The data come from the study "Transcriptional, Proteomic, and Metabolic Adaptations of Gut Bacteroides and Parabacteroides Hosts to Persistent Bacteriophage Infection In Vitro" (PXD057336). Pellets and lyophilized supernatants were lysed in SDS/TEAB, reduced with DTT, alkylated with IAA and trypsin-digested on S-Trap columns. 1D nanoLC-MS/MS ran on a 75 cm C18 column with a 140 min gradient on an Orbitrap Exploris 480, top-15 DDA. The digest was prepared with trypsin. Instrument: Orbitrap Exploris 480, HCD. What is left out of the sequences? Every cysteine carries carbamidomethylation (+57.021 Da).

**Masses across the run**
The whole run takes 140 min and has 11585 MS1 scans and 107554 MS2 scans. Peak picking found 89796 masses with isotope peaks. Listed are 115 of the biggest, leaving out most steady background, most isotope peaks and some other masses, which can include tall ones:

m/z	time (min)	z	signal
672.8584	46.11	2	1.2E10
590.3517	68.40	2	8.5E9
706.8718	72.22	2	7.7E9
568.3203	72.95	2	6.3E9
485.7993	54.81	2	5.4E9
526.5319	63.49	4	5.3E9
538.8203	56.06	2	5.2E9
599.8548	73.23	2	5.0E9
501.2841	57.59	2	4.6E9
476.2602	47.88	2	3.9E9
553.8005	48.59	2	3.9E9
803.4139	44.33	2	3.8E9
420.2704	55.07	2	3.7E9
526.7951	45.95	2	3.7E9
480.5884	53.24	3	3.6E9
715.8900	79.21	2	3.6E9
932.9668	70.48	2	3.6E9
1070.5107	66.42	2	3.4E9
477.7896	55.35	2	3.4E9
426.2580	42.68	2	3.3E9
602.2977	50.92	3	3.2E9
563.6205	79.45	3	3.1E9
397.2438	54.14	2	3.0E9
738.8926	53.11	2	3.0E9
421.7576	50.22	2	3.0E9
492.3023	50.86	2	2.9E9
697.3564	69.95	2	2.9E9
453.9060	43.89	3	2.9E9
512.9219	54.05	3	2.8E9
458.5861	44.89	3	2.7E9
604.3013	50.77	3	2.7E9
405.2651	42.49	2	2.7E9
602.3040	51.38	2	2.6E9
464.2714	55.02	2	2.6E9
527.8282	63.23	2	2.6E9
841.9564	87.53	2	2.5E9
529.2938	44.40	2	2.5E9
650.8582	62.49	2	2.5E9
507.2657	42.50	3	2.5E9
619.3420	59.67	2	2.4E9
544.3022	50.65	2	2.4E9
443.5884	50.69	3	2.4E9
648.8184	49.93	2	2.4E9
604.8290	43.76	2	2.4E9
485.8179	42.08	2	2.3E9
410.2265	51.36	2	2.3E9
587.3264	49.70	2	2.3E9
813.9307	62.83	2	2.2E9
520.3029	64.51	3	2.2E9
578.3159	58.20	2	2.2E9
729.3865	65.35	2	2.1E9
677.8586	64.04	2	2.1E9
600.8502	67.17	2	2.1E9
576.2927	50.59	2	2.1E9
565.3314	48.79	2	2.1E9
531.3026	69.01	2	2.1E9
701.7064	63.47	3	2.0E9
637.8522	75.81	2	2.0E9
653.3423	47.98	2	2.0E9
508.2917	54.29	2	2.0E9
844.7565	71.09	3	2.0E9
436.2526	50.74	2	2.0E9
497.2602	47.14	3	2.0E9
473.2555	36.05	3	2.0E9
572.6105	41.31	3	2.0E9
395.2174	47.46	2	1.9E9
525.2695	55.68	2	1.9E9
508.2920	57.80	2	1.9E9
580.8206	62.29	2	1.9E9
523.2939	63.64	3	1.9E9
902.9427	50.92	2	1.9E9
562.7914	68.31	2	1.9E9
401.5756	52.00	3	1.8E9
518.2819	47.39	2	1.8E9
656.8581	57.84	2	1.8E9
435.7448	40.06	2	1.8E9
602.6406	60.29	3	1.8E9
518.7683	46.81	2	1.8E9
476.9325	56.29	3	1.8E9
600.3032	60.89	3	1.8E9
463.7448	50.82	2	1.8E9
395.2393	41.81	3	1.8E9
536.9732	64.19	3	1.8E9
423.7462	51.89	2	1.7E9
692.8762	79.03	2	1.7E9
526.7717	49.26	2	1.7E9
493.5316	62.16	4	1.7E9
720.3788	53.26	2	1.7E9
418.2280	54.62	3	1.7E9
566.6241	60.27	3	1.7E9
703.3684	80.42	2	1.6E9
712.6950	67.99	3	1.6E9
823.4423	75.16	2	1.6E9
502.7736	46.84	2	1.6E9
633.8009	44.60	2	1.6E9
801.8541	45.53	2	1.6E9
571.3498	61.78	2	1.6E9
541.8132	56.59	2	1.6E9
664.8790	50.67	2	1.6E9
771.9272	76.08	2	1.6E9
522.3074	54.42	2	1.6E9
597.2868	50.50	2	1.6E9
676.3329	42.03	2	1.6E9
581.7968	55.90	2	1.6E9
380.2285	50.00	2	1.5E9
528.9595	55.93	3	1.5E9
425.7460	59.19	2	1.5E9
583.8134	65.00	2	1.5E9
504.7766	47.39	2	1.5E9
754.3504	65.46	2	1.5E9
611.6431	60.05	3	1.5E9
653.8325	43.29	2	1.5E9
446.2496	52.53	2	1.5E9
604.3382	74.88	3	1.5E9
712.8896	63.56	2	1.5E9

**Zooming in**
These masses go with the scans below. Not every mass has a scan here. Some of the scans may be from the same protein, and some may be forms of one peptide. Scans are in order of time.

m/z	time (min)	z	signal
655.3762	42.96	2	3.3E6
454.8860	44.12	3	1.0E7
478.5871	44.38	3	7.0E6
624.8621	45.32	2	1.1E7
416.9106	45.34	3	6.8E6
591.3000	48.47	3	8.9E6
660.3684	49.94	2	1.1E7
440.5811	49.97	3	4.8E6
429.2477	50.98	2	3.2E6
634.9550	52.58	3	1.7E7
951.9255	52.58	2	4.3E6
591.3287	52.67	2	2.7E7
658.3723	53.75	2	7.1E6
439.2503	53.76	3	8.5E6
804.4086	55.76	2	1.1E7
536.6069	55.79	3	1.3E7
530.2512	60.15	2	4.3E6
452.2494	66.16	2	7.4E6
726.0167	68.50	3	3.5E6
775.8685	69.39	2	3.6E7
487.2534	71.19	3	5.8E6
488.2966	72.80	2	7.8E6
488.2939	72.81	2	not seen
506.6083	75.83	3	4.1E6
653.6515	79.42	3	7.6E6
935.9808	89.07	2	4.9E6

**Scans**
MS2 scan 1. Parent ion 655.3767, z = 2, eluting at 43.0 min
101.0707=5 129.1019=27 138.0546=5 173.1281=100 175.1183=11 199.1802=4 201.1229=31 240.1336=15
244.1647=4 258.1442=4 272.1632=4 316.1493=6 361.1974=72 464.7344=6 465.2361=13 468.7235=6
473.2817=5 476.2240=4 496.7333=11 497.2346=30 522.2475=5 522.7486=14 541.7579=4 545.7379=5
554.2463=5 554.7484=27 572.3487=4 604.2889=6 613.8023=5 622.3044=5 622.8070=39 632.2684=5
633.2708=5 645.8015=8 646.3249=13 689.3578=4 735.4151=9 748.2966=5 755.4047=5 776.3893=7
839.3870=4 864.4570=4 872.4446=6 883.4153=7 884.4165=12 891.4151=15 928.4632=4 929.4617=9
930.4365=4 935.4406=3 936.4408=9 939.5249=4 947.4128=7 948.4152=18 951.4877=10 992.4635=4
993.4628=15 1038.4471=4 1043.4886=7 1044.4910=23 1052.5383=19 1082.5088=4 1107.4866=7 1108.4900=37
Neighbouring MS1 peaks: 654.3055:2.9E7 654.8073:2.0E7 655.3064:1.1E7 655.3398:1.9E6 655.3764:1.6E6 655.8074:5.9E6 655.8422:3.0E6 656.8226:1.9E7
Putative peptide: KEIALGTPANAPK
Confidence in the match: 90%
Source protein: XRE family transcriptional regulator (DWX27_05415, A0A415MZT1, Bacteroides intestinalis)
Fragment annotation: 129.1019 = y1-H2O, 240.1336 = b2-H2O, 244.1647 = y2, 258.1442 = b2, 755.4047 = y8, 939.5249 = y10

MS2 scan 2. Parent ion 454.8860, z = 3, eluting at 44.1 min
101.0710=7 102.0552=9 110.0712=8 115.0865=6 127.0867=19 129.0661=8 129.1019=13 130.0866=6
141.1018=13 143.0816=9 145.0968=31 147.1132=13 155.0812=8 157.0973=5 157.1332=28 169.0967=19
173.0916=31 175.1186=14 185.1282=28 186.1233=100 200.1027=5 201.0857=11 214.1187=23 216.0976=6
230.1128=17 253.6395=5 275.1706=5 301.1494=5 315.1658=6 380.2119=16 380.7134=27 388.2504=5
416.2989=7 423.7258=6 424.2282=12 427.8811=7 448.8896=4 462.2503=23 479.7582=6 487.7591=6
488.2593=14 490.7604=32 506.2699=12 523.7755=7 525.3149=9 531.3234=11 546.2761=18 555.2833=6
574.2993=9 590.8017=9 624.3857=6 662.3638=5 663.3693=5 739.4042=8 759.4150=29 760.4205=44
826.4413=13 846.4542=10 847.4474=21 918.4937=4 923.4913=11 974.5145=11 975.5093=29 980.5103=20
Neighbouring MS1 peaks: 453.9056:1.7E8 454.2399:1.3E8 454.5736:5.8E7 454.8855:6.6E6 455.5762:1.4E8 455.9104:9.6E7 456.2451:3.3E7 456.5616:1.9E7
Putative peptide: NEGSQSPFPIMR
Confidence in the match: 90%
Source protein: Glycosyltransferase (B5E52_09195, A0A1Y4VN24, Bacteroides xylanisolvens)
Fragment annotation: 101.0710 = immonium Q, 102.0552 = immonium E, 175.1186 = y1, 216.0976 = a2, 380.7134 = y6++, 424.2282 = y7++, 448.8896 = precursor-H2O+++, 488.2593 = y8++, 663.3693 = y5, 760.4205 = y6, 847.4474 = y7, 975.5093 = y8
Looks chimeric with: NVTAGASPMDIKR [z=3] - 214.1187 = b2, 315.1658 = b3, 416.2989 = y3, 531.3234 = y4, 662.3638 = y5, 759.4150 = y6, 846.4542 = y7, 974.5145 = y9

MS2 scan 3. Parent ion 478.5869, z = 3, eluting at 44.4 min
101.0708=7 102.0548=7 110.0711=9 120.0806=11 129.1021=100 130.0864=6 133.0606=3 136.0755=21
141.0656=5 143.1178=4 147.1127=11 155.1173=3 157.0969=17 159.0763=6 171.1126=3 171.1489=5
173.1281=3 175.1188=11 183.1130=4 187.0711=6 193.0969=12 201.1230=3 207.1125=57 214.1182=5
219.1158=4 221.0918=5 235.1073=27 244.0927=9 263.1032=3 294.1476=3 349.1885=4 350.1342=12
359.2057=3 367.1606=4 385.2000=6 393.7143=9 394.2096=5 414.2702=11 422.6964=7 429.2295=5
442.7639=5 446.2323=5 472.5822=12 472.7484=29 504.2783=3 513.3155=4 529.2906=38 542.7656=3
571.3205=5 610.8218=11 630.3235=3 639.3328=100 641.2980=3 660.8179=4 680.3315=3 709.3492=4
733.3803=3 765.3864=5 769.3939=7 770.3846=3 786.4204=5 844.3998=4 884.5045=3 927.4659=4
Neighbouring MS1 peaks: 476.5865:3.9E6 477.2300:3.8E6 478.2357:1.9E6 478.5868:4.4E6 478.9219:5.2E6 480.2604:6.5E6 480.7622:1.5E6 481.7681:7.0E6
Putative peptide: GVGYLSAPQETRR
Confidence in the match: 99%
Source protein: Glycoside hydrolase (EAJ06_14990, A0A415A7E9, Bacteroides intestinalis)
Fragment annotation: 101.0708 = immonium Q, 102.0548 = immonium E, 129.1021 = a2, 136.0755 = immonium Y, 141.0656 = int SA-H2O, 157.0969 = b2, 159.0763 = int SA, 173.1281 = int LS-CO, 175.1188 = y1, 183.1130 = int LS-H2O, 193.0969 = int GY-CO, 201.1230 = int LS, 214.1182 = b3, 221.0918 = int GY, 385.2000 = y6-NH3++, 393.7143 = y6++, 429.2295 = y7++, 472.5822 = precursor-H2O+++, 472.7484 = y8++, 529.2906 = y9++, 610.8218 = y10++, 630.3235 = b12++, 639.3328 = y11++, 769.3939 = y6-NH3, 786.4204 = y6, 927.4659 = y8-NH3

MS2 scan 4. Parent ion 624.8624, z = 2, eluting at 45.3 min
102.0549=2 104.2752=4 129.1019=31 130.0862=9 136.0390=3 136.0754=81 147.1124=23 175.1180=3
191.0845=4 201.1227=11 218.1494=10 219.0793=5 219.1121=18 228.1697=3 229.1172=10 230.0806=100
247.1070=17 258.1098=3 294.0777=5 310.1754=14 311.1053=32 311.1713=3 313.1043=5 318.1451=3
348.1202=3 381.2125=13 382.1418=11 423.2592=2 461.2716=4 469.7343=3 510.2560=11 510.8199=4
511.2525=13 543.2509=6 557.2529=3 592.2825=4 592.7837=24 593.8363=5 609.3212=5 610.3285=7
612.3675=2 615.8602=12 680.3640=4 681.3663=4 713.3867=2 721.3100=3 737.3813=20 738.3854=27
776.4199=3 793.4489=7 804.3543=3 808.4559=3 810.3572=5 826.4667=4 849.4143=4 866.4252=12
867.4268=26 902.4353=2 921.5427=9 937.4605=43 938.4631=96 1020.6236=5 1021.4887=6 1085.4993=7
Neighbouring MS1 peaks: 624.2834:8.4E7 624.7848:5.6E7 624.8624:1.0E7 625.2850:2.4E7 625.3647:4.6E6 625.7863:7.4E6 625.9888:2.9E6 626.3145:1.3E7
Putative peptide: EVVKQEIIYK
Confidence in the match: 99%
Source protein: XRE family transcriptional regulator (DWX27_05415, A0A415MZT1, Bacteroides intestinalis)
Fragment annotation: 102.0549 = a1, 129.1019 = y1-H2O, 130.0862 = y1-NH3, 136.0754 = immonium Y, 147.1124 = y1, 201.1227 = a2, 229.1172 = b2, 310.1754 = y2, 423.2592 = y3, 461.2716 = y7++, 615.8602 = precursor-H2O++, 713.3867 = b6, 776.4199 = y6-NH3, 793.4489 = y6, 808.4559 = b7-H2O, 826.4667 = b7, 921.5427 = y7, 1020.6236 = y8
Looks chimeric with: YM(ox)AEGAVEYAK [z=2] - 218.1494 = y2, 311.1053 = b2, 381.2125 = y3, 382.1418 = b3, 510.2560 = y4, 609.3212 = y5, 680.3640 = y6, 737.3813 = y7, 866.4252 = y8, 937.4605 = y9

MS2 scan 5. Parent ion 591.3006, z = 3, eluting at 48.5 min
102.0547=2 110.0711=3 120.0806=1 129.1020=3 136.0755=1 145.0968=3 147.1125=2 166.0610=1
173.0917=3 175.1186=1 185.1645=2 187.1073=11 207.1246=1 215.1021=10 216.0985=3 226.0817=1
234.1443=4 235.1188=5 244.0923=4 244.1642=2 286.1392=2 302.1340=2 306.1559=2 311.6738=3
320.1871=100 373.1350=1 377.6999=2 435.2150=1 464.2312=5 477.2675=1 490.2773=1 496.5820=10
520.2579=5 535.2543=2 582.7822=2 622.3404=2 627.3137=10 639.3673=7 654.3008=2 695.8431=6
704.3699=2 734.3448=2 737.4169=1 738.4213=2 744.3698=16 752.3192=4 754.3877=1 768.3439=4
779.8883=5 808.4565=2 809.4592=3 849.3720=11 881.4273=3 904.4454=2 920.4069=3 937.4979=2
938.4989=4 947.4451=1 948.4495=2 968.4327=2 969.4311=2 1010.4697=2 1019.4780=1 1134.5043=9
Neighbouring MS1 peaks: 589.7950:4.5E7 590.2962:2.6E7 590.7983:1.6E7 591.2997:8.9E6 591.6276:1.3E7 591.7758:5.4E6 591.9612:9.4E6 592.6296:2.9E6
Putative peptide: not identified

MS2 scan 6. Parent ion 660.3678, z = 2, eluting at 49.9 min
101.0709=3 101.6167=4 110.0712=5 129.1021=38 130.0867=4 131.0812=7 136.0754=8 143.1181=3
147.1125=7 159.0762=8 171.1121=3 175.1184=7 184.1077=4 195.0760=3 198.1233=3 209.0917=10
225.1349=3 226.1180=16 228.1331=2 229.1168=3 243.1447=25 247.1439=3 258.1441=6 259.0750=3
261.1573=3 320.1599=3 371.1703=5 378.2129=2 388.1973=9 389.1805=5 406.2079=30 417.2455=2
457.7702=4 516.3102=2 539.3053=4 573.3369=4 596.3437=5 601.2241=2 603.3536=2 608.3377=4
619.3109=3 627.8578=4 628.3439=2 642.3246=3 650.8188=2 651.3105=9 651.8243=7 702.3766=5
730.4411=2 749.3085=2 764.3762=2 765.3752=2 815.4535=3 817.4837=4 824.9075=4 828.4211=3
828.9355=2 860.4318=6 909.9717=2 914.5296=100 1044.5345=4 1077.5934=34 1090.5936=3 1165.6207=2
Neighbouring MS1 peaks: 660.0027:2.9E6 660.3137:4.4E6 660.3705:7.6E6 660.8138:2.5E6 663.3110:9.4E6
Putative peptide: NKYPSTEVILR
Confidence in the match: 99%
Source protein: XRE family transcriptional regulator (DWX27_05415, A0A415MZT1, Bacteroides intestinalis)
Fragment annotation: 136.0754 = immonium Y, 175.1184 = y1, 225.1349 = b2-H2O, 226.1180 = b2-NH3, 229.1168 = int EV, 243.1447 = b2, 378.2129 = a3, 388.1973 = b3-H2O, 389.1805 = b3-NH3, 406.2079 = b3, 457.7702 = y8++, 539.3053 = y9++, 603.3536 = y10++, 730.4411 = y6, 817.4837 = y7, 914.5296 = y8, 1077.5934 = y9

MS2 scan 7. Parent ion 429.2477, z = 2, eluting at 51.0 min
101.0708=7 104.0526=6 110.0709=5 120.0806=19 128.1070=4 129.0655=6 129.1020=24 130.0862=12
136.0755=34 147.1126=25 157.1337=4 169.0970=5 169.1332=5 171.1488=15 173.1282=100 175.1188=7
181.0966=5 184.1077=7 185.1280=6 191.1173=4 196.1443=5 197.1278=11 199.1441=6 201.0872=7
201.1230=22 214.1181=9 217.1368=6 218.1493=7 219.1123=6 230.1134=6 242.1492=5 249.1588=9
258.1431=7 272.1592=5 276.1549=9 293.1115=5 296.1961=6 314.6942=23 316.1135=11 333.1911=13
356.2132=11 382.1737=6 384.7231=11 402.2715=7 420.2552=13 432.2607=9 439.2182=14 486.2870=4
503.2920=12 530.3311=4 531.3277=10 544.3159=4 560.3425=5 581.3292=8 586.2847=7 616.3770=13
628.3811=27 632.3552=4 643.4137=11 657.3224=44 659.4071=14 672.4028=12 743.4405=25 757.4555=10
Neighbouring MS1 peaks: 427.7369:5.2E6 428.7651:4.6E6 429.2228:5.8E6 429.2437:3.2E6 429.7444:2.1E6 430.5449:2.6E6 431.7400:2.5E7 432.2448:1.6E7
Putative peptide: AGTPVVWK
Confidence in the match: 99%
Source protein: Glycoside hydrolase (EAJ06_14990, A0A415A7E9, Bacteroides intestinalis)
Fragment annotation: 101.0708 = a2, 129.0655 = b2, 129.1020 = y1-H2O, 130.0862 = y1-NH3, 147.1126 = y1, 230.1134 = b3, 296.1961 = int PVV, 314.6942 = y5++, 333.1911 = y2, 356.2132 = y6-H2O++, 384.7231 = y7-H2O++, 432.2607 = y3, 531.3277 = y4, 628.3811 = y5
Looks chimeric with: VNIQLAAK [z=2] - 214.1181 = b2, 218.1493 = y2, 402.2715 = y4, 530.3311 = y5, 643.4137 = y6, 757.4555 = y7

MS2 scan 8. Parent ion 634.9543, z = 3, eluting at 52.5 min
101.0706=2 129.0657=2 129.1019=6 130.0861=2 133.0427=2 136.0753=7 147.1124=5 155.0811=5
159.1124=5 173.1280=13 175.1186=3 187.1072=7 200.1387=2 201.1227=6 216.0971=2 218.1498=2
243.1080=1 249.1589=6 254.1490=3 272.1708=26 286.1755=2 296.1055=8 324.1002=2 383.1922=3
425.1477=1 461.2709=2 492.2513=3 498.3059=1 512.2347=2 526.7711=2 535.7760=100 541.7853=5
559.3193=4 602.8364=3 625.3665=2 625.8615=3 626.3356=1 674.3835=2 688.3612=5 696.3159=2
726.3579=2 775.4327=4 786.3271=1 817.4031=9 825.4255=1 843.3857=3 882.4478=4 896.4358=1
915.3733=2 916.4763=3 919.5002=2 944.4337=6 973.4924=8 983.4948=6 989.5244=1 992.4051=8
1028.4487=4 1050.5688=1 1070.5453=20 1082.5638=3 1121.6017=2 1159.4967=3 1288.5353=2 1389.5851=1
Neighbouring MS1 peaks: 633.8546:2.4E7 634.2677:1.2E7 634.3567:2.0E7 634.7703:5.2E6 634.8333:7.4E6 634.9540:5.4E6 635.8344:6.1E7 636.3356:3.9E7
Putative peptide: AGNTEMIESEYKYDPR
Confidence in the match: 90%
Source protein: 1,4-beta-mannosyl-N-acetylglucosamine phosphorylase (BT_1033, Q8A8Y4, Bacteroides thetaiotaomicron)
Fragment annotation: 101.0706 = a2, 129.0657 = b2, 136.0753 = immonium Y, 175.1186 = y1, 243.1080 = b3, 272.1708 = y2, 915.3733 = b9-H2O
Looks chimeric with: SVVTGVEM(ox)FRK [z=2] - 147.1124 = y1, 187.1072 = b2, 286.1755 = b3, 726.3579 = y5, 825.4255 = y6, 882.4478 = y7, 983.4948 = y8, 1082.5638 = y9

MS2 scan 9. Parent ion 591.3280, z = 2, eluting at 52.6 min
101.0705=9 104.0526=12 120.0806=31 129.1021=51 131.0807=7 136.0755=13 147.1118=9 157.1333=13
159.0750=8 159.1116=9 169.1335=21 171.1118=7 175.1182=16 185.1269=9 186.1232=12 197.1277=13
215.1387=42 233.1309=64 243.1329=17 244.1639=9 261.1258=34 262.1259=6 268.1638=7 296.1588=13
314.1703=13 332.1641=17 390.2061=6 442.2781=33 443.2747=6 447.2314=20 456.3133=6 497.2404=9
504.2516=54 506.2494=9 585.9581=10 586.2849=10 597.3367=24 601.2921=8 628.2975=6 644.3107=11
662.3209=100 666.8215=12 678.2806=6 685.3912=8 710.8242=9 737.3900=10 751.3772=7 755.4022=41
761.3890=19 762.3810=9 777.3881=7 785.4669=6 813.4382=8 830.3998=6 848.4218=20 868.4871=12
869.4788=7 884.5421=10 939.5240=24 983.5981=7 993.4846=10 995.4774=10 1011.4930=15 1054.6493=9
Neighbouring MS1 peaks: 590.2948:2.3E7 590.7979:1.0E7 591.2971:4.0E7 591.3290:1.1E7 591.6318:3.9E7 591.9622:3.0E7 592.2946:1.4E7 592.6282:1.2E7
Compared with scan 1, the neutral mass is about 128.10 Da lighter. Recurring here: that scan's y2, y8 and y10.
Putative peptide: EIALGTPANAPK
Confidence in the match: 99%
Source protein: XRE family transcriptional regulator (DWX27_05415, A0A415MZT1, Bacteroides intestinalis)
Fragment annotation: 129.1021 = y1-H2O, 147.1118 = y1, 215.1387 = a2, 243.1329 = b2, 244.1639 = y2, 296.1588 = b3-H2O, 314.1703 = b3, 597.3367 = y6, 737.3900 = y8-H2O, 755.4022 = y8, 868.4871 = y9, 939.5240 = y10
Looks chimeric with: M(ox)LAGKPYFSVASGGGTGR [z=3] - 175.1182 = y1, 261.1258 = b2, 332.1641 = b3, 390.2061 = y4, 447.2314 = y5, 504.2516 = y6, 662.3209 = y8, 761.3890 = y9, 848.4218 = y10, 1011.4930 = b9

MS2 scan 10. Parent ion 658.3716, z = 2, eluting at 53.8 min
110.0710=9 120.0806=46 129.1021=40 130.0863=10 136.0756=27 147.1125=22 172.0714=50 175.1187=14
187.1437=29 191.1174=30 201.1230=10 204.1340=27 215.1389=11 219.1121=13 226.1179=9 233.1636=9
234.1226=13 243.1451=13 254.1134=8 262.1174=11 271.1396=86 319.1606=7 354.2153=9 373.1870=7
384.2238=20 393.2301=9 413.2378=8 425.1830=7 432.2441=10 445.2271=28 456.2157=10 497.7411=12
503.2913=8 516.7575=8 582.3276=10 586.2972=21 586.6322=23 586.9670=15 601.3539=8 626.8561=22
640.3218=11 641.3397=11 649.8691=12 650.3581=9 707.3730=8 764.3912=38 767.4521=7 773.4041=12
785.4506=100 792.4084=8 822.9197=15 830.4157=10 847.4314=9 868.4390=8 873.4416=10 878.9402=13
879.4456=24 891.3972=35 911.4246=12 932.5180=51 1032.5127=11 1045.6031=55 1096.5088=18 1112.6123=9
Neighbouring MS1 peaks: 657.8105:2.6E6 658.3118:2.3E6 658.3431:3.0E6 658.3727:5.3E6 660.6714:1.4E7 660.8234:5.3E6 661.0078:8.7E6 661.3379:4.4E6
Putative peptide: NGVLFPQKIDGK
Confidence in the match: 99%
Source protein: 1,4-beta-mannosyl-N-acetylglucosamine phosphorylase (BT_1033, Q8A8Y4, Bacteroides thetaiotaomicron)
Fragment annotation: 120.0806 = immonium F, 129.1021 = y1-H2O, 130.0863 = y1-NH3, 147.1125 = y1, 172.0714 = b2, 204.1340 = y2, 226.1179 = int PQ, 243.1451 = a3, 254.1134 = b3-NH3, 271.1396 = b3, 319.1606 = y3, 354.2153 = int PQK, 373.1870 = int FPQ, 384.2238 = b4, 393.2301 = y7++, 432.2441 = y4, 582.3276 = int PQKID, 601.3539 = y11++, 785.4506 = y7, 932.5180 = y8, 1045.6031 = y9, 1112.6123 = b10
Looks chimeric with: AFGGAM(ox)GGFTTGPK [z=2] - 219.1121 = b2, 707.3730 = y7, 764.3912 = y8, 911.4246 = y9, 1096.5088 = y12

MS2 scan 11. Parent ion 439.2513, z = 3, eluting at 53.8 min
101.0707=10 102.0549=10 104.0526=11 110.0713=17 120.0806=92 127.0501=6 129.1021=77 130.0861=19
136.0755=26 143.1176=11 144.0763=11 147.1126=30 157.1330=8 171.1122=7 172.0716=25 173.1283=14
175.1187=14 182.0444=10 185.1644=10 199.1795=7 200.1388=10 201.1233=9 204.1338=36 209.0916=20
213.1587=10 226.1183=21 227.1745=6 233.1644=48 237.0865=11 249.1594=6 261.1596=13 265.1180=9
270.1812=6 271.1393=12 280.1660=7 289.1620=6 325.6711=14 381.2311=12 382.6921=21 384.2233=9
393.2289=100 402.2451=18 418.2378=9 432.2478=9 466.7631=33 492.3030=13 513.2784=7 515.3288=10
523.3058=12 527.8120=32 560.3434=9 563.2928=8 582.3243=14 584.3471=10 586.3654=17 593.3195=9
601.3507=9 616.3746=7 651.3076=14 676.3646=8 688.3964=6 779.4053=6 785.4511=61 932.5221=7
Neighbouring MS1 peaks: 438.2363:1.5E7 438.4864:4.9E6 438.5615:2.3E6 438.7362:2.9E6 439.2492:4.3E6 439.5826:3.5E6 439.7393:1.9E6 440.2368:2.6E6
The same neutral mass as scan 10, at another charge and at about the same time. The peaks in common include that scan's b4, y1, y2, y4, y7, y7++, y8 and y11++.
Putative peptide: NGVLFPQKIDGK
Confidence in the match: 99%
Source protein: 1,4-beta-mannosyl-N-acetylglucosamine phosphorylase (BT_1033, Q8A8Y4, Bacteroides thetaiotaomicron)
Fragment annotation: 101.0707 = immonium Q, 120.0806 = immonium F, 129.1021 = y1-H2O, 130.0861 = y1-NH3, 144.0763 = a2, 147.1126 = y1, 172.0716 = b2, 185.1644 = int VL-CO, 204.1338 = y2, 213.1587 = int VL, 226.1183 = int PQ, 233.1644 = int LF-CO, 261.1596 = int LF, 270.1812 = int GVL, 271.1393 = b3, 384.2233 = b4, 393.2289 = y7++, 432.2478 = y4, 466.7631 = y8++, 513.2784 = b5-H2O, 523.3058 = y9++, 560.3434 = y5, 582.3243 = int PQKID, 601.3507 = y11++, 688.3964 = y6, 785.4511 = y7, 932.5221 = y8

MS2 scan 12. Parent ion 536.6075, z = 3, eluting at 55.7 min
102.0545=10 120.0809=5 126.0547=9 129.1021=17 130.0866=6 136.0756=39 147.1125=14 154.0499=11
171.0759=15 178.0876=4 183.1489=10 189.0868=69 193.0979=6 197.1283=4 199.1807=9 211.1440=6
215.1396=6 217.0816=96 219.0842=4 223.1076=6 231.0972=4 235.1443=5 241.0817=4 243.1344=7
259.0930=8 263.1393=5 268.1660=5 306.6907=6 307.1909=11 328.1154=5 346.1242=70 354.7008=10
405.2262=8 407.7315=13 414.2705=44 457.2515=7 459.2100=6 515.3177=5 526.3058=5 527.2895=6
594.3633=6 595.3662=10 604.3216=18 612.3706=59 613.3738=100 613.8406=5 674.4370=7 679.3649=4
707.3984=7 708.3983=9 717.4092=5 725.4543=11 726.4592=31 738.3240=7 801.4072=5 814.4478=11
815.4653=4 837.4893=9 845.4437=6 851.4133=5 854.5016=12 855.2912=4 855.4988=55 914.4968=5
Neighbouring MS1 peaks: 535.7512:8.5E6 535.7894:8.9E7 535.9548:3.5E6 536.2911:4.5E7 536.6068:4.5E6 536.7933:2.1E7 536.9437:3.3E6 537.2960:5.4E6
Putative peptide: YSMGAAILDKENPAK
Confidence in the match: 90%
Source protein: a variant or close relative of 1,4-beta-mannosyl-N-acetylglucosamine phosphorylase (BT_1033, Q8A8Y4, Bacteroides thetaiotaomicron)
Fragment annotation: 102.0545 = immonium E, 129.1021 = y1-H2O, 130.0866 = y1-NH3, 136.0756 = immonium Y, 147.1125 = y1, 223.1076 = a2, 613.8406 = y12++, 679.3649 = y13++, 801.4072 = y7, 914.4968 = y8
Looks chimeric with: SEELPTPGLK [z=2] - 217.0816 = b2, 346.1242 = b3, 414.2705 = y4, 459.2100 = b4, 515.3177 = y5, 612.3706 = y6, 725.4543 = y7, 854.5016 = y8

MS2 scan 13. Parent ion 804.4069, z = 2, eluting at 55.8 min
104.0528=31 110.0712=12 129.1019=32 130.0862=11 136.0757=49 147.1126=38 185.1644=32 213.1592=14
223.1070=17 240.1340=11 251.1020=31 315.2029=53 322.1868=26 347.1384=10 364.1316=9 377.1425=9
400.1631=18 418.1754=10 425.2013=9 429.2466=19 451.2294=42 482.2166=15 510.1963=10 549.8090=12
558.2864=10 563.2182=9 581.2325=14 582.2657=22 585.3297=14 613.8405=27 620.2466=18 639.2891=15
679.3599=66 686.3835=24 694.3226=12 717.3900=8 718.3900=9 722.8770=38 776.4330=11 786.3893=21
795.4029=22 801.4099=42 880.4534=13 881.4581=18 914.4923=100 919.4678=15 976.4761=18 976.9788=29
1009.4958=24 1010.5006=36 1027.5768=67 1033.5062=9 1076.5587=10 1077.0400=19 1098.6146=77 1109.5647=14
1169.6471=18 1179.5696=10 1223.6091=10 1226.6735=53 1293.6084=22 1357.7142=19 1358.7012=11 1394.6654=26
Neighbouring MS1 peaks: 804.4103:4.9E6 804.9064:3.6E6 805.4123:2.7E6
Same neutral mass as scan 12, in a different charge state and at about the same time. The peaks in common include scan 12's y1, y7, y8, y12++ and y13++.
Putative peptide: YSMGAAILDKENPAK
Confidence in the match: 99%
Source protein: a variant or close relative of 1,4-beta-mannosyl-N-acetylglucosamine phosphorylase (BT_1033, Q8A8Y4, Bacteroides thetaiotaomicron)
Fragment annotation: 104.0528 = immonium M, 129.1019 = y1-H2O, 130.0862 = y1-NH3, 136.0757 = immonium Y, 147.1126 = y1, 223.1070 = a2, 251.1020 = b2, 315.2029 = y3, 347.1384 = int SMGA, 364.1316 = b3-H2O, 429.2466 = y4, 510.1963 = b5, 549.8090 = y10++, 558.2864 = y5, 581.2325 = b6, 585.3297 = y11++, 613.8405 = y12++, 679.3599 = y13++, 686.3835 = y6, 694.3226 = b7, 722.8770 = y14++, 795.4029 = precursor-H2O++, 801.4099 = y7, 914.4923 = y8, 1027.5768 = y9, 1033.5062 = b10-NH3, 1098.6146 = y10, 1169.6471 = y11, 1179.5696 = b11, 1226.6735 = y12, 1293.6084 = b12, 1357.7142 = y13

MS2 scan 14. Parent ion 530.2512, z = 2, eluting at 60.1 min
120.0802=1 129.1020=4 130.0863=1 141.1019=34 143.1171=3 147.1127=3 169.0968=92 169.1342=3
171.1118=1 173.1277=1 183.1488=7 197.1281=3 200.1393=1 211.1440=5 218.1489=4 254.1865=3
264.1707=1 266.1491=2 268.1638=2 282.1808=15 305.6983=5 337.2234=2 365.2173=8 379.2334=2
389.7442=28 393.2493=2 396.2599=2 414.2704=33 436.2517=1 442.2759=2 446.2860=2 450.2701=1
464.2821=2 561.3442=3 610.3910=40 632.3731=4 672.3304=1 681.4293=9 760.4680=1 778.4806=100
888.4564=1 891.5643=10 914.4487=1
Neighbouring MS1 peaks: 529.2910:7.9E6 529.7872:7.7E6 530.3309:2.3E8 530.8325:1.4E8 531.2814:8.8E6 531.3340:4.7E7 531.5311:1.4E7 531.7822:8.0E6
Putative peptide: none found
Seems to contain ions of: APIPAPVPVAK [z=2] - 147.1127 = y1, 169.0968 = b2, 218.1489 = y2, 282.1808 = b3, 379.2334 = b4, 414.2704 = y4, 450.2701 = b5, 610.3910 = y6, 681.4293 = y7, 778.4806 = y8, 891.5643 = y9

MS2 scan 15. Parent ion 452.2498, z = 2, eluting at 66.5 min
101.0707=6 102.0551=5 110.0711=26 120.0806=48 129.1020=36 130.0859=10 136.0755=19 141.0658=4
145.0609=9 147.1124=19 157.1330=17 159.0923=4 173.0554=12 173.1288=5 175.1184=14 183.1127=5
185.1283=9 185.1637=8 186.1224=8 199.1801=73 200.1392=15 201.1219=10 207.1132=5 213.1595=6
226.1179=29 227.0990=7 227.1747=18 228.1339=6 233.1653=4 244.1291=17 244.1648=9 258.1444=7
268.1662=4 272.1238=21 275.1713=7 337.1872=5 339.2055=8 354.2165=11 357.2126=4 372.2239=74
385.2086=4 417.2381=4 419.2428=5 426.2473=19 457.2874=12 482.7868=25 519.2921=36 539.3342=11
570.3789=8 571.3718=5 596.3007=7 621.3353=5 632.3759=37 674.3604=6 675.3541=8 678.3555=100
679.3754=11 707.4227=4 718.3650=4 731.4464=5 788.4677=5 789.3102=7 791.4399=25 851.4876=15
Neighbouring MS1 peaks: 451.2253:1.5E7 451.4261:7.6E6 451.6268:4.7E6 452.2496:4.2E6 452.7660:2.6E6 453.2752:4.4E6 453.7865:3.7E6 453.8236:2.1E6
Putative peptide: N(deam)GVLFPQK
Confidence in the match: 99%
Source protein: 1,4-beta-mannosyl-N-acetylglucosamine phosphorylase (BT_1033, Q8A8Y4, Bacteroides thetaiotaomicron)
Fragment annotation: 101.0707 = immonium Q, 120.0806 = immonium F, 129.1020 = y1-H2O, 130.0859 = y1-NH3, 145.0609 = a2, 147.1124 = y1, 173.0554 = b2, 244.1291 = a3, 258.1444 = y2-NH3, 272.1238 = b3, 275.1713 = y2, 357.2126 = a4, 372.2239 = y3, 385.2086 = b4, 519.2921 = y4, 632.3759 = y5, 731.4464 = y6, 788.4677 = y7

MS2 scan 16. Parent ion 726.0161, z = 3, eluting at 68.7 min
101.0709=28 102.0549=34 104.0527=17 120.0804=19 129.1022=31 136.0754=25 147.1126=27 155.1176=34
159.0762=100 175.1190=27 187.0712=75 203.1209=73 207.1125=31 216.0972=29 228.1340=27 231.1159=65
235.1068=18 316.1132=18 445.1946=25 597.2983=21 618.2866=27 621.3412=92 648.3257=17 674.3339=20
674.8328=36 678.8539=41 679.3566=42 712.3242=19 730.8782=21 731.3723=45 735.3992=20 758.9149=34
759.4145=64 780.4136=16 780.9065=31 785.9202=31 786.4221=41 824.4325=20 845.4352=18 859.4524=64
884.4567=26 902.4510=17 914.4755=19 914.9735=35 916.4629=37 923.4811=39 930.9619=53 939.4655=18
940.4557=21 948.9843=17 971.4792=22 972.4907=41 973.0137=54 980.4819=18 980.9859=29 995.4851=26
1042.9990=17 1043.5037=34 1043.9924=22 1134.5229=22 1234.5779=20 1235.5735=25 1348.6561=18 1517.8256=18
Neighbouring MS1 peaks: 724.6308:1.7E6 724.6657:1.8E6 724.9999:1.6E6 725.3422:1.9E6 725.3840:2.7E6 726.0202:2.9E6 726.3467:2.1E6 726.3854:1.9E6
Putative peptide: not identified

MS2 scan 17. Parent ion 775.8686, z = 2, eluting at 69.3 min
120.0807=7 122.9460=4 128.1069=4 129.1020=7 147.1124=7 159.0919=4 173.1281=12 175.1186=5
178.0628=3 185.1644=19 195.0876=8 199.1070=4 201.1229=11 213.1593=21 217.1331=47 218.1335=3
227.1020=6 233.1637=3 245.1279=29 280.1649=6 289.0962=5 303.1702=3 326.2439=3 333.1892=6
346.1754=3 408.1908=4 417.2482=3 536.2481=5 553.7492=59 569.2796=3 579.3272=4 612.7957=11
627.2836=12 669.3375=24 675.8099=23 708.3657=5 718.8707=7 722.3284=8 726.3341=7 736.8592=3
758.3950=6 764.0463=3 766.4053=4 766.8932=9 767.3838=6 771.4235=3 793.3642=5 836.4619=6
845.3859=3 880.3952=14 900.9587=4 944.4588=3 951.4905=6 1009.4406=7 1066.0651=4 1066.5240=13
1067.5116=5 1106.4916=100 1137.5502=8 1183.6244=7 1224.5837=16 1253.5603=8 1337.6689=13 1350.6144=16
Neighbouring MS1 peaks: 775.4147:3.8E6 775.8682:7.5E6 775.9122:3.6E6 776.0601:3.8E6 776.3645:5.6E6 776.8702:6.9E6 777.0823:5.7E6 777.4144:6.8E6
Putative peptide: VTPFPESAWQCTK
Confidence in the match: 99%
Source protein: 1,4-beta-mannosyl-N-acetylglucosamine phosphorylase (BT_1033, Q8A8Y4, Bacteroides thetaiotaomicron)
Fragment annotation: 120.0807 = immonium F, 129.1020 = y1-H2O, 147.1124 = y1, 159.0919 = immonium W, 173.1281 = a2, 199.1070 = int TP, 201.1229 = b2, 217.1331 = int PF-CO, 227.1020 = int PE, 245.1279 = int PF, 280.1649 = b3-H2O, 289.0962 = int QC, 346.1754 = int TPF, 408.1908 = y3, 536.2481 = y4, 553.7492 = y9++, 627.2836 = y10++, 675.8099 = y11++, 722.3284 = y5, 726.3341 = y12++, 793.3642 = y6, 880.3952 = y7, 1009.4406 = y8, 1106.4916 = y9, 1253.5603 = y10, 1350.6144 = y11
Looks chimeric with: LVLSADDKEFVGTR [z=2] - 175.1186 = y1, 213.1593 = b2, 326.2439 = b3, 333.1892 = y3, 579.3272 = y5, 708.3657 = y6, 836.4619 = y7, 951.4905 = y8, 1137.5502 = y10, 1224.5837 = y11, 1337.6689 = y12

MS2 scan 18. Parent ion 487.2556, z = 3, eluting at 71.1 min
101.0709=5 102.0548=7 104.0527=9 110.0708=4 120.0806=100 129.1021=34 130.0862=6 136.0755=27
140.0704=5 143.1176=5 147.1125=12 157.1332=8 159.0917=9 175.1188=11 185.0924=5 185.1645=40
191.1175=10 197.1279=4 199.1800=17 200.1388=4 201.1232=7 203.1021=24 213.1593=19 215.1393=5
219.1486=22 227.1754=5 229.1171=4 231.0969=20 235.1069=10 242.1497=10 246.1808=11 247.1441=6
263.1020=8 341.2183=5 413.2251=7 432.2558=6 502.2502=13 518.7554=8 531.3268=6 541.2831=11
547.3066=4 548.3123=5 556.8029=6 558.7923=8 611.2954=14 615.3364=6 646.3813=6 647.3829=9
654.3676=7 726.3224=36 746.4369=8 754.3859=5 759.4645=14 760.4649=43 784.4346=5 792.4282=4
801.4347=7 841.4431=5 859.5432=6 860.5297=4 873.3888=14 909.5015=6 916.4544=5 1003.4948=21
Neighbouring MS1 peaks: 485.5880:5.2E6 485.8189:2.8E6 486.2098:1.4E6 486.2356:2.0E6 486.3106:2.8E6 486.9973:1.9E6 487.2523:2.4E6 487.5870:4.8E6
Putative peptide: TELISDFIQHTR
Confidence in the match: 99%
Source protein: CorA-like protein (HMPREF2531_04667, A0A139KTQ9, Bacteroides intestinalis)
Fragment annotation: 101.0709 = immonium Q, 102.0548 = immonium E, 110.0708 = immonium H, 120.0806 = immonium F, 175.1188 = y1, 203.1021 = a2, 231.0969 = b2, 413.2251 = y3, 502.2502 = y8++, 541.2831 = y4, 558.7923 = y9++, 615.3364 = y10++, 654.3676 = y5, 801.4347 = y6, 916.4544 = y7, 1003.4948 = y8

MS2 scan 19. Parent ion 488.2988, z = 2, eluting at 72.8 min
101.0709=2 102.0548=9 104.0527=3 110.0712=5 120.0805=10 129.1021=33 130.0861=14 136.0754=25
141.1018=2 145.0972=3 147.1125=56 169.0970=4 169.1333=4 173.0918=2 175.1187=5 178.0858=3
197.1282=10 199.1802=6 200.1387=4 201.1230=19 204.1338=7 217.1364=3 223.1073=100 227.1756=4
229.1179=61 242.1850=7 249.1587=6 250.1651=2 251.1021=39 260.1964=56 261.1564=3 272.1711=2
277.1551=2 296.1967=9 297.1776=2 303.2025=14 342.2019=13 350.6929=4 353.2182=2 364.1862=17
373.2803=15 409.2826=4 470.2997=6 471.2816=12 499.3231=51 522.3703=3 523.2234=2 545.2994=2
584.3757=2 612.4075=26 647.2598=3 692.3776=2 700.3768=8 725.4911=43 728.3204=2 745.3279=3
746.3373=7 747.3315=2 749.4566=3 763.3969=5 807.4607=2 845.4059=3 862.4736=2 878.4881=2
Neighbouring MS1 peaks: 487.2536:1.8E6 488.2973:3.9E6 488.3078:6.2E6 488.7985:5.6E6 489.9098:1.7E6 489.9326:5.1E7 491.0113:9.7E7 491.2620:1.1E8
Putative peptide: SYLLPVVGK
Confidence in the match: 99%
Source protein: Glycoside hydrolase (EAJ06_14990, A0A415A7E9, Bacteroides intestinalis)
Fragment annotation: 129.1021 = y1-H2O, 130.0861 = y1-NH3, 136.0754 = immonium Y, 147.1125 = y1, 169.1333 = int PV-CO, 197.1282 = int PV, 199.1802 = int LL-CO, 204.1338 = y2, 223.1073 = a2, 227.1756 = int LL, 249.1587 = int YL-CO, 250.1651 = y5++, 251.1021 = b2, 277.1551 = int YL, 296.1967 = int PVV, 303.2025 = y3, 353.2182 = int PVVG, 364.1862 = b3, 409.2826 = int LPVV, 499.3231 = y5, 612.4075 = y6, 725.4911 = y7

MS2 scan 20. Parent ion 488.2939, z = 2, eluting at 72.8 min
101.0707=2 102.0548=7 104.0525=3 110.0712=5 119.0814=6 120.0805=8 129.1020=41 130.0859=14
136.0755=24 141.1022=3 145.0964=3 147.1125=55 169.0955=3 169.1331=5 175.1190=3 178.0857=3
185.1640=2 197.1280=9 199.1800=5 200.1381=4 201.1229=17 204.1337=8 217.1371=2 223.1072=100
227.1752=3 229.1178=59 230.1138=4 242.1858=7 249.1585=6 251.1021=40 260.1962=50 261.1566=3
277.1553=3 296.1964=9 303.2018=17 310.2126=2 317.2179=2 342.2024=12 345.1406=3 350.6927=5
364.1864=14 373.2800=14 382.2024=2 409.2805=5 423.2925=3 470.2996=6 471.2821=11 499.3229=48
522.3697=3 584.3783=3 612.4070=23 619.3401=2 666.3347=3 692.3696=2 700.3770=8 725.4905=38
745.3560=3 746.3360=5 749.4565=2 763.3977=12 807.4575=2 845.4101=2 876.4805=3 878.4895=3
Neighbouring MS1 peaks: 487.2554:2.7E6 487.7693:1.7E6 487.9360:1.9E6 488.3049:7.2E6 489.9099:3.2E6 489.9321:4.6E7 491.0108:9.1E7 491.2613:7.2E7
The same precursor as scan 19 and at about the same time. Recurring here: that scan's b2, b3, y1, y2, y3, y5, y6 and y7.
Putative peptide: SYLLPVVGK
Confidence in the match: 90%
Source protein: Glycoside hydrolase (EAJ06_14990, A0A415A7E9, Bacteroides intestinalis)
Fragment annotation: 129.1020 = y1-H2O, 130.0859 = y1-NH3, 136.0755 = immonium Y, 147.1125 = y1, 169.1331 = int PV-CO, 197.1280 = int PV, 199.1800 = int LL-CO, 204.1337 = y2, 223.1072 = a2, 227.1752 = int LL, 249.1585 = int YL-CO, 251.1021 = b2, 277.1553 = int YL, 296.1964 = int PVV, 303.2018 = y3, 310.2126 = int LPV, 364.1864 = b3, 409.2805 = int LPVV, 423.2925 = int LLPV, 499.3229 = y5, 612.4070 = y6, 725.4905 = y7
Looks chimeric with: TQDIKLPSFDGLK [z=3] - 230.1138 = b2, 260.1962 = y2, 317.2179 = y3, 345.1406 = b3, 763.3977 = y7, 876.4805 = y8

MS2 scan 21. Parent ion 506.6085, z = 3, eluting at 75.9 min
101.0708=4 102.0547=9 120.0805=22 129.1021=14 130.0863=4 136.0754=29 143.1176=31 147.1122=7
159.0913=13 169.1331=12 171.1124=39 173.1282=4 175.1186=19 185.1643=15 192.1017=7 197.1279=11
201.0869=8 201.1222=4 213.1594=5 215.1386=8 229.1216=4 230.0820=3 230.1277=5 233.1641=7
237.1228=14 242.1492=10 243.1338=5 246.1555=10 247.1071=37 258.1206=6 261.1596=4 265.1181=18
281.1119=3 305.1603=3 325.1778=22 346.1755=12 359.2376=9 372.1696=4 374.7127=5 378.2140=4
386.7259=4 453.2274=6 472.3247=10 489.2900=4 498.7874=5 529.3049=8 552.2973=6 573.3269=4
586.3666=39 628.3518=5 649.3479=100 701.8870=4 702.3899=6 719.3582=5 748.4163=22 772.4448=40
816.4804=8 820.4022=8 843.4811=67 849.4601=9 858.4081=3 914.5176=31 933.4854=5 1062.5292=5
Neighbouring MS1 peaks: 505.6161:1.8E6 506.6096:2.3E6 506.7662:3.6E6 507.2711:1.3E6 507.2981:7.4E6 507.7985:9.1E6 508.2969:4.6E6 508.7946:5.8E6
Putative peptide: not identified
Seems to contain ions of: VAAWNLLAR [z=2] - 171.1124 = b2, 175.1186 = y1, 242.1492 = b3, 246.1555 = y2, 359.2376 = y3, 472.3247 = y4, 586.3666 = y5, 772.4448 = y6, 843.4811 = y7, 914.5176 = y8

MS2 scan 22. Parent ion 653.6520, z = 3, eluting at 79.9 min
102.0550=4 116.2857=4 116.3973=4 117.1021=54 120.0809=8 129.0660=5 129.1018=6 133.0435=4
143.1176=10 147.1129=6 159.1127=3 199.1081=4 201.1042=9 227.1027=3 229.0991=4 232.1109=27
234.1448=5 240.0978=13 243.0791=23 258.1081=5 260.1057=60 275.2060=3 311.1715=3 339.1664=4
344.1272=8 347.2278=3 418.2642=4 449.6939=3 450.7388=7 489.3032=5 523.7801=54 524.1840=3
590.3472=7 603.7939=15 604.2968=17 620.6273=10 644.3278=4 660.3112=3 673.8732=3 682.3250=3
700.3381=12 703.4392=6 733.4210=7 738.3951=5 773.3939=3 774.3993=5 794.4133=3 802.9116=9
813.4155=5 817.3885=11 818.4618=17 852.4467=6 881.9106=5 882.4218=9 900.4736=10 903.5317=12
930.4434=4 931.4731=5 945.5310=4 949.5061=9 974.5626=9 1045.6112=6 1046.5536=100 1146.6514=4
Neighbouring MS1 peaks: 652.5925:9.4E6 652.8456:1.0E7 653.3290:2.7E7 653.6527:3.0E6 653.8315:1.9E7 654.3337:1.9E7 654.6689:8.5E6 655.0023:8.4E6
Putative peptide: VPESFLEDIADADERPR
Confidence in the match: 90%
Source protein: CorA-like protein (HMPREF2531_04667, A0A139KTQ9, Bacteroides intestinalis)
Fragment annotation: 102.0550 = immonium E, 120.0809 = immonium F, 620.6273 = y16+++, 700.3381 = y12++, 817.3885 = y14++, 881.9106 = y15++, 930.4434 = y16++
Looks chimeric with: VCPMDLTAALSK [z=2] - 147.1129 = y1, 234.1448 = y2, 260.1057 = b2, 347.2278 = y3, 418.2642 = y4, 489.3032 = y5, 590.3472 = y6, 703.4392 = y7, 818.4618 = y8, 949.5061 = y9, 1046.5536 = y10

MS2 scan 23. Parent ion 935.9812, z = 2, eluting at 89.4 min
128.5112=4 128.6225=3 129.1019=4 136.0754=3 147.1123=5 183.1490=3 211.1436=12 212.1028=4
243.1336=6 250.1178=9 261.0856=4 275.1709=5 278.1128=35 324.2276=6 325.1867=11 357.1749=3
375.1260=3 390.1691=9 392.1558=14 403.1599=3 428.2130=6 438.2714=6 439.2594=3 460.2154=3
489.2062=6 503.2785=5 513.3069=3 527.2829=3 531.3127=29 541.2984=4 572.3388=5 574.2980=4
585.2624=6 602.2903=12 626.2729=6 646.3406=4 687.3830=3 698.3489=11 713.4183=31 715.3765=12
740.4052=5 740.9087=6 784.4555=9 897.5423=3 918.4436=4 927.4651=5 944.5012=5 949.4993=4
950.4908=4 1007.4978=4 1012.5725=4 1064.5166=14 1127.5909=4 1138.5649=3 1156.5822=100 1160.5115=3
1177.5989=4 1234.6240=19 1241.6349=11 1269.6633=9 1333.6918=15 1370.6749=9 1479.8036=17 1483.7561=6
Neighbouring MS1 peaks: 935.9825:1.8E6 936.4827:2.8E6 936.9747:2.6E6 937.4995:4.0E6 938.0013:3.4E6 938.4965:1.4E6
Putative peptide: NYNPLIPDNLADPSLSK
Confidence in the match: 99%
Source protein: Glycoside hydrolase (EAJ06_14990, A0A415A7E9, Bacteroides intestinalis)
Fragment annotation: 129.1019 = y1-H2O, 136.0754 = immonium Y, 147.1123 = y1, 183.1490 = int PL-CO, 211.1436 = int PL, 212.1028 = int NP, 250.1178 = a2, 261.0856 = b2-NH3, 278.1128 = b2, 324.2276 = int PLI, 325.1867 = int NPL, 375.1260 = b3-NH3, 392.1558 = b3, 438.2714 = int NPLI, 489.2062 = b4, 513.3069 = y5-H2O, 531.3127 = y5, 574.2980 = a5, 585.2624 = b5-NH3, 602.2903 = b5, 626.2729 = int PDNLAD, 646.3406 = y6, 687.3830 = a6, 698.3489 = b6-NH3, 715.3765 = b6, 740.4052 = y14++, 740.9087 = y14++ 13C, 944.5012 = y9, 1138.5649 = y11-H2O, 1156.5822 = y11, 1269.6633 = y12, 1479.8036 = y14
Looks chimeric with: IEM(ox)LENDDLAPLIDQK [z=2] - 243.1336 = b2, 275.1709 = y2, 390.1691 = b3, 503.2785 = y4, 713.4183 = y6, 784.4555 = y7, 897.5423 = y8, 1127.5909 = y10, 1160.5115 = b10, 1241.6349 = y11, 1370.6749 = y12, 1483.7561 = y13

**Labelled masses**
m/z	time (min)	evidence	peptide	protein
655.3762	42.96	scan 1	KEIALGTPANAPK	XRE family transcriptional regulator (A0A415MZT1)
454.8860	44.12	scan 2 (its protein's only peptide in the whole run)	NEGSQSPFPIMR	Glycosyltransferase (A0A1Y4VN24) (rests on one peptide)
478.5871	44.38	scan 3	GVGYLSAPQETRR	Glycoside hydrolase (A0A415A7E9)
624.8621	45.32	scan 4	EVVKQEIIYK	XRE family transcriptional regulator (A0A415MZT1)
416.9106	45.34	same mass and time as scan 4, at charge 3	EVVKQEIIYK	XRE family transcriptional regulator (A0A415MZT1)
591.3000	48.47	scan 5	unknown	-
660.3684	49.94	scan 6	NKYPSTEVILR	XRE family transcriptional regulator (A0A415MZT1)
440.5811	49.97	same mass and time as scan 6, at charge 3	NKYPSTEVILR	XRE family transcriptional regulator (A0A415MZT1)
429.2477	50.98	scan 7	AGTPVVWK	Glycoside hydrolase (A0A415A7E9)
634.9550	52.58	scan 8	AGNTEMIESEYKYDPR	BT_1033
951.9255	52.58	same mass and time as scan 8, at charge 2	AGNTEMIESEYKYDPR	BT_1033
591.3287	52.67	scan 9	EIALGTPANAPK	XRE family transcriptional regulator (A0A415MZT1)
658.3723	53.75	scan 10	NGVLFPQKIDGK	BT_1033
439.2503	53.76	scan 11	NGVLFPQKIDGK	BT_1033
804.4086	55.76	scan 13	YSMGAAILDKENPAK	a variant or close relative of BT_1033
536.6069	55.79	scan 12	YSMGAAILDKENPAK	a variant or close relative of BT_1033
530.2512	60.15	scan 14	unknown	-
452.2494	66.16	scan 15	N(deam)GVLFPQK	BT_1033
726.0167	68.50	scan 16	unknown	-
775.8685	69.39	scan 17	VTPFPESAWQCTK	BT_1033
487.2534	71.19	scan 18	TELISDFIQHTR	CorA-like protein (A0A139KTQ9)
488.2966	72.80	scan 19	SYLLPVVGK	Glycoside hydrolase (A0A415A7E9)
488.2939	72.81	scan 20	SYLLPVVGK	Glycoside hydrolase (A0A415A7E9)
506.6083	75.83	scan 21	unknown	-
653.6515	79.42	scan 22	VPESFLEDIADADERPR	CorA-like protein (A0A139KTQ9)
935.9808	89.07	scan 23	NYNPLIPDNLADPSLSK	Glycoside hydrolase (A0A415A7E9)

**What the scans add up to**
- Scans 1, 4, 6 and 9: 4 peptides of XRE family transcriptional regulator (DWX27_05415, A0A415MZT1, Bacteroides intestinalis). These scans cover residues 40-50 and 108-130 of its 156 residues.
- Scans 3, 7, 19, 20 and 23: 4 peptides of Glycoside hydrolase (EAJ06_14990, A0A415A7E9, Bacteroides intestinalis). These scans cover residues 42-50, 301-317, 337-344 and 606-618 of its 770 residues.
- Scans 8, 10, 11, 12, 13, 15 and 17: 5 peptides of 1,4-beta-mannosyl-N-acetylglucosamine phosphorylase (BT_1033, Q8A8Y4, Bacteroides thetaiotaomicron) or of its close relatives.
- Scans 18 and 22: 2 peptides of CorA-like protein (HMPREF2531_04667, A0A139KTQ9, Bacteroides intestinalis). These scans cover residues 42-58 and 105-116 of its 308 residues.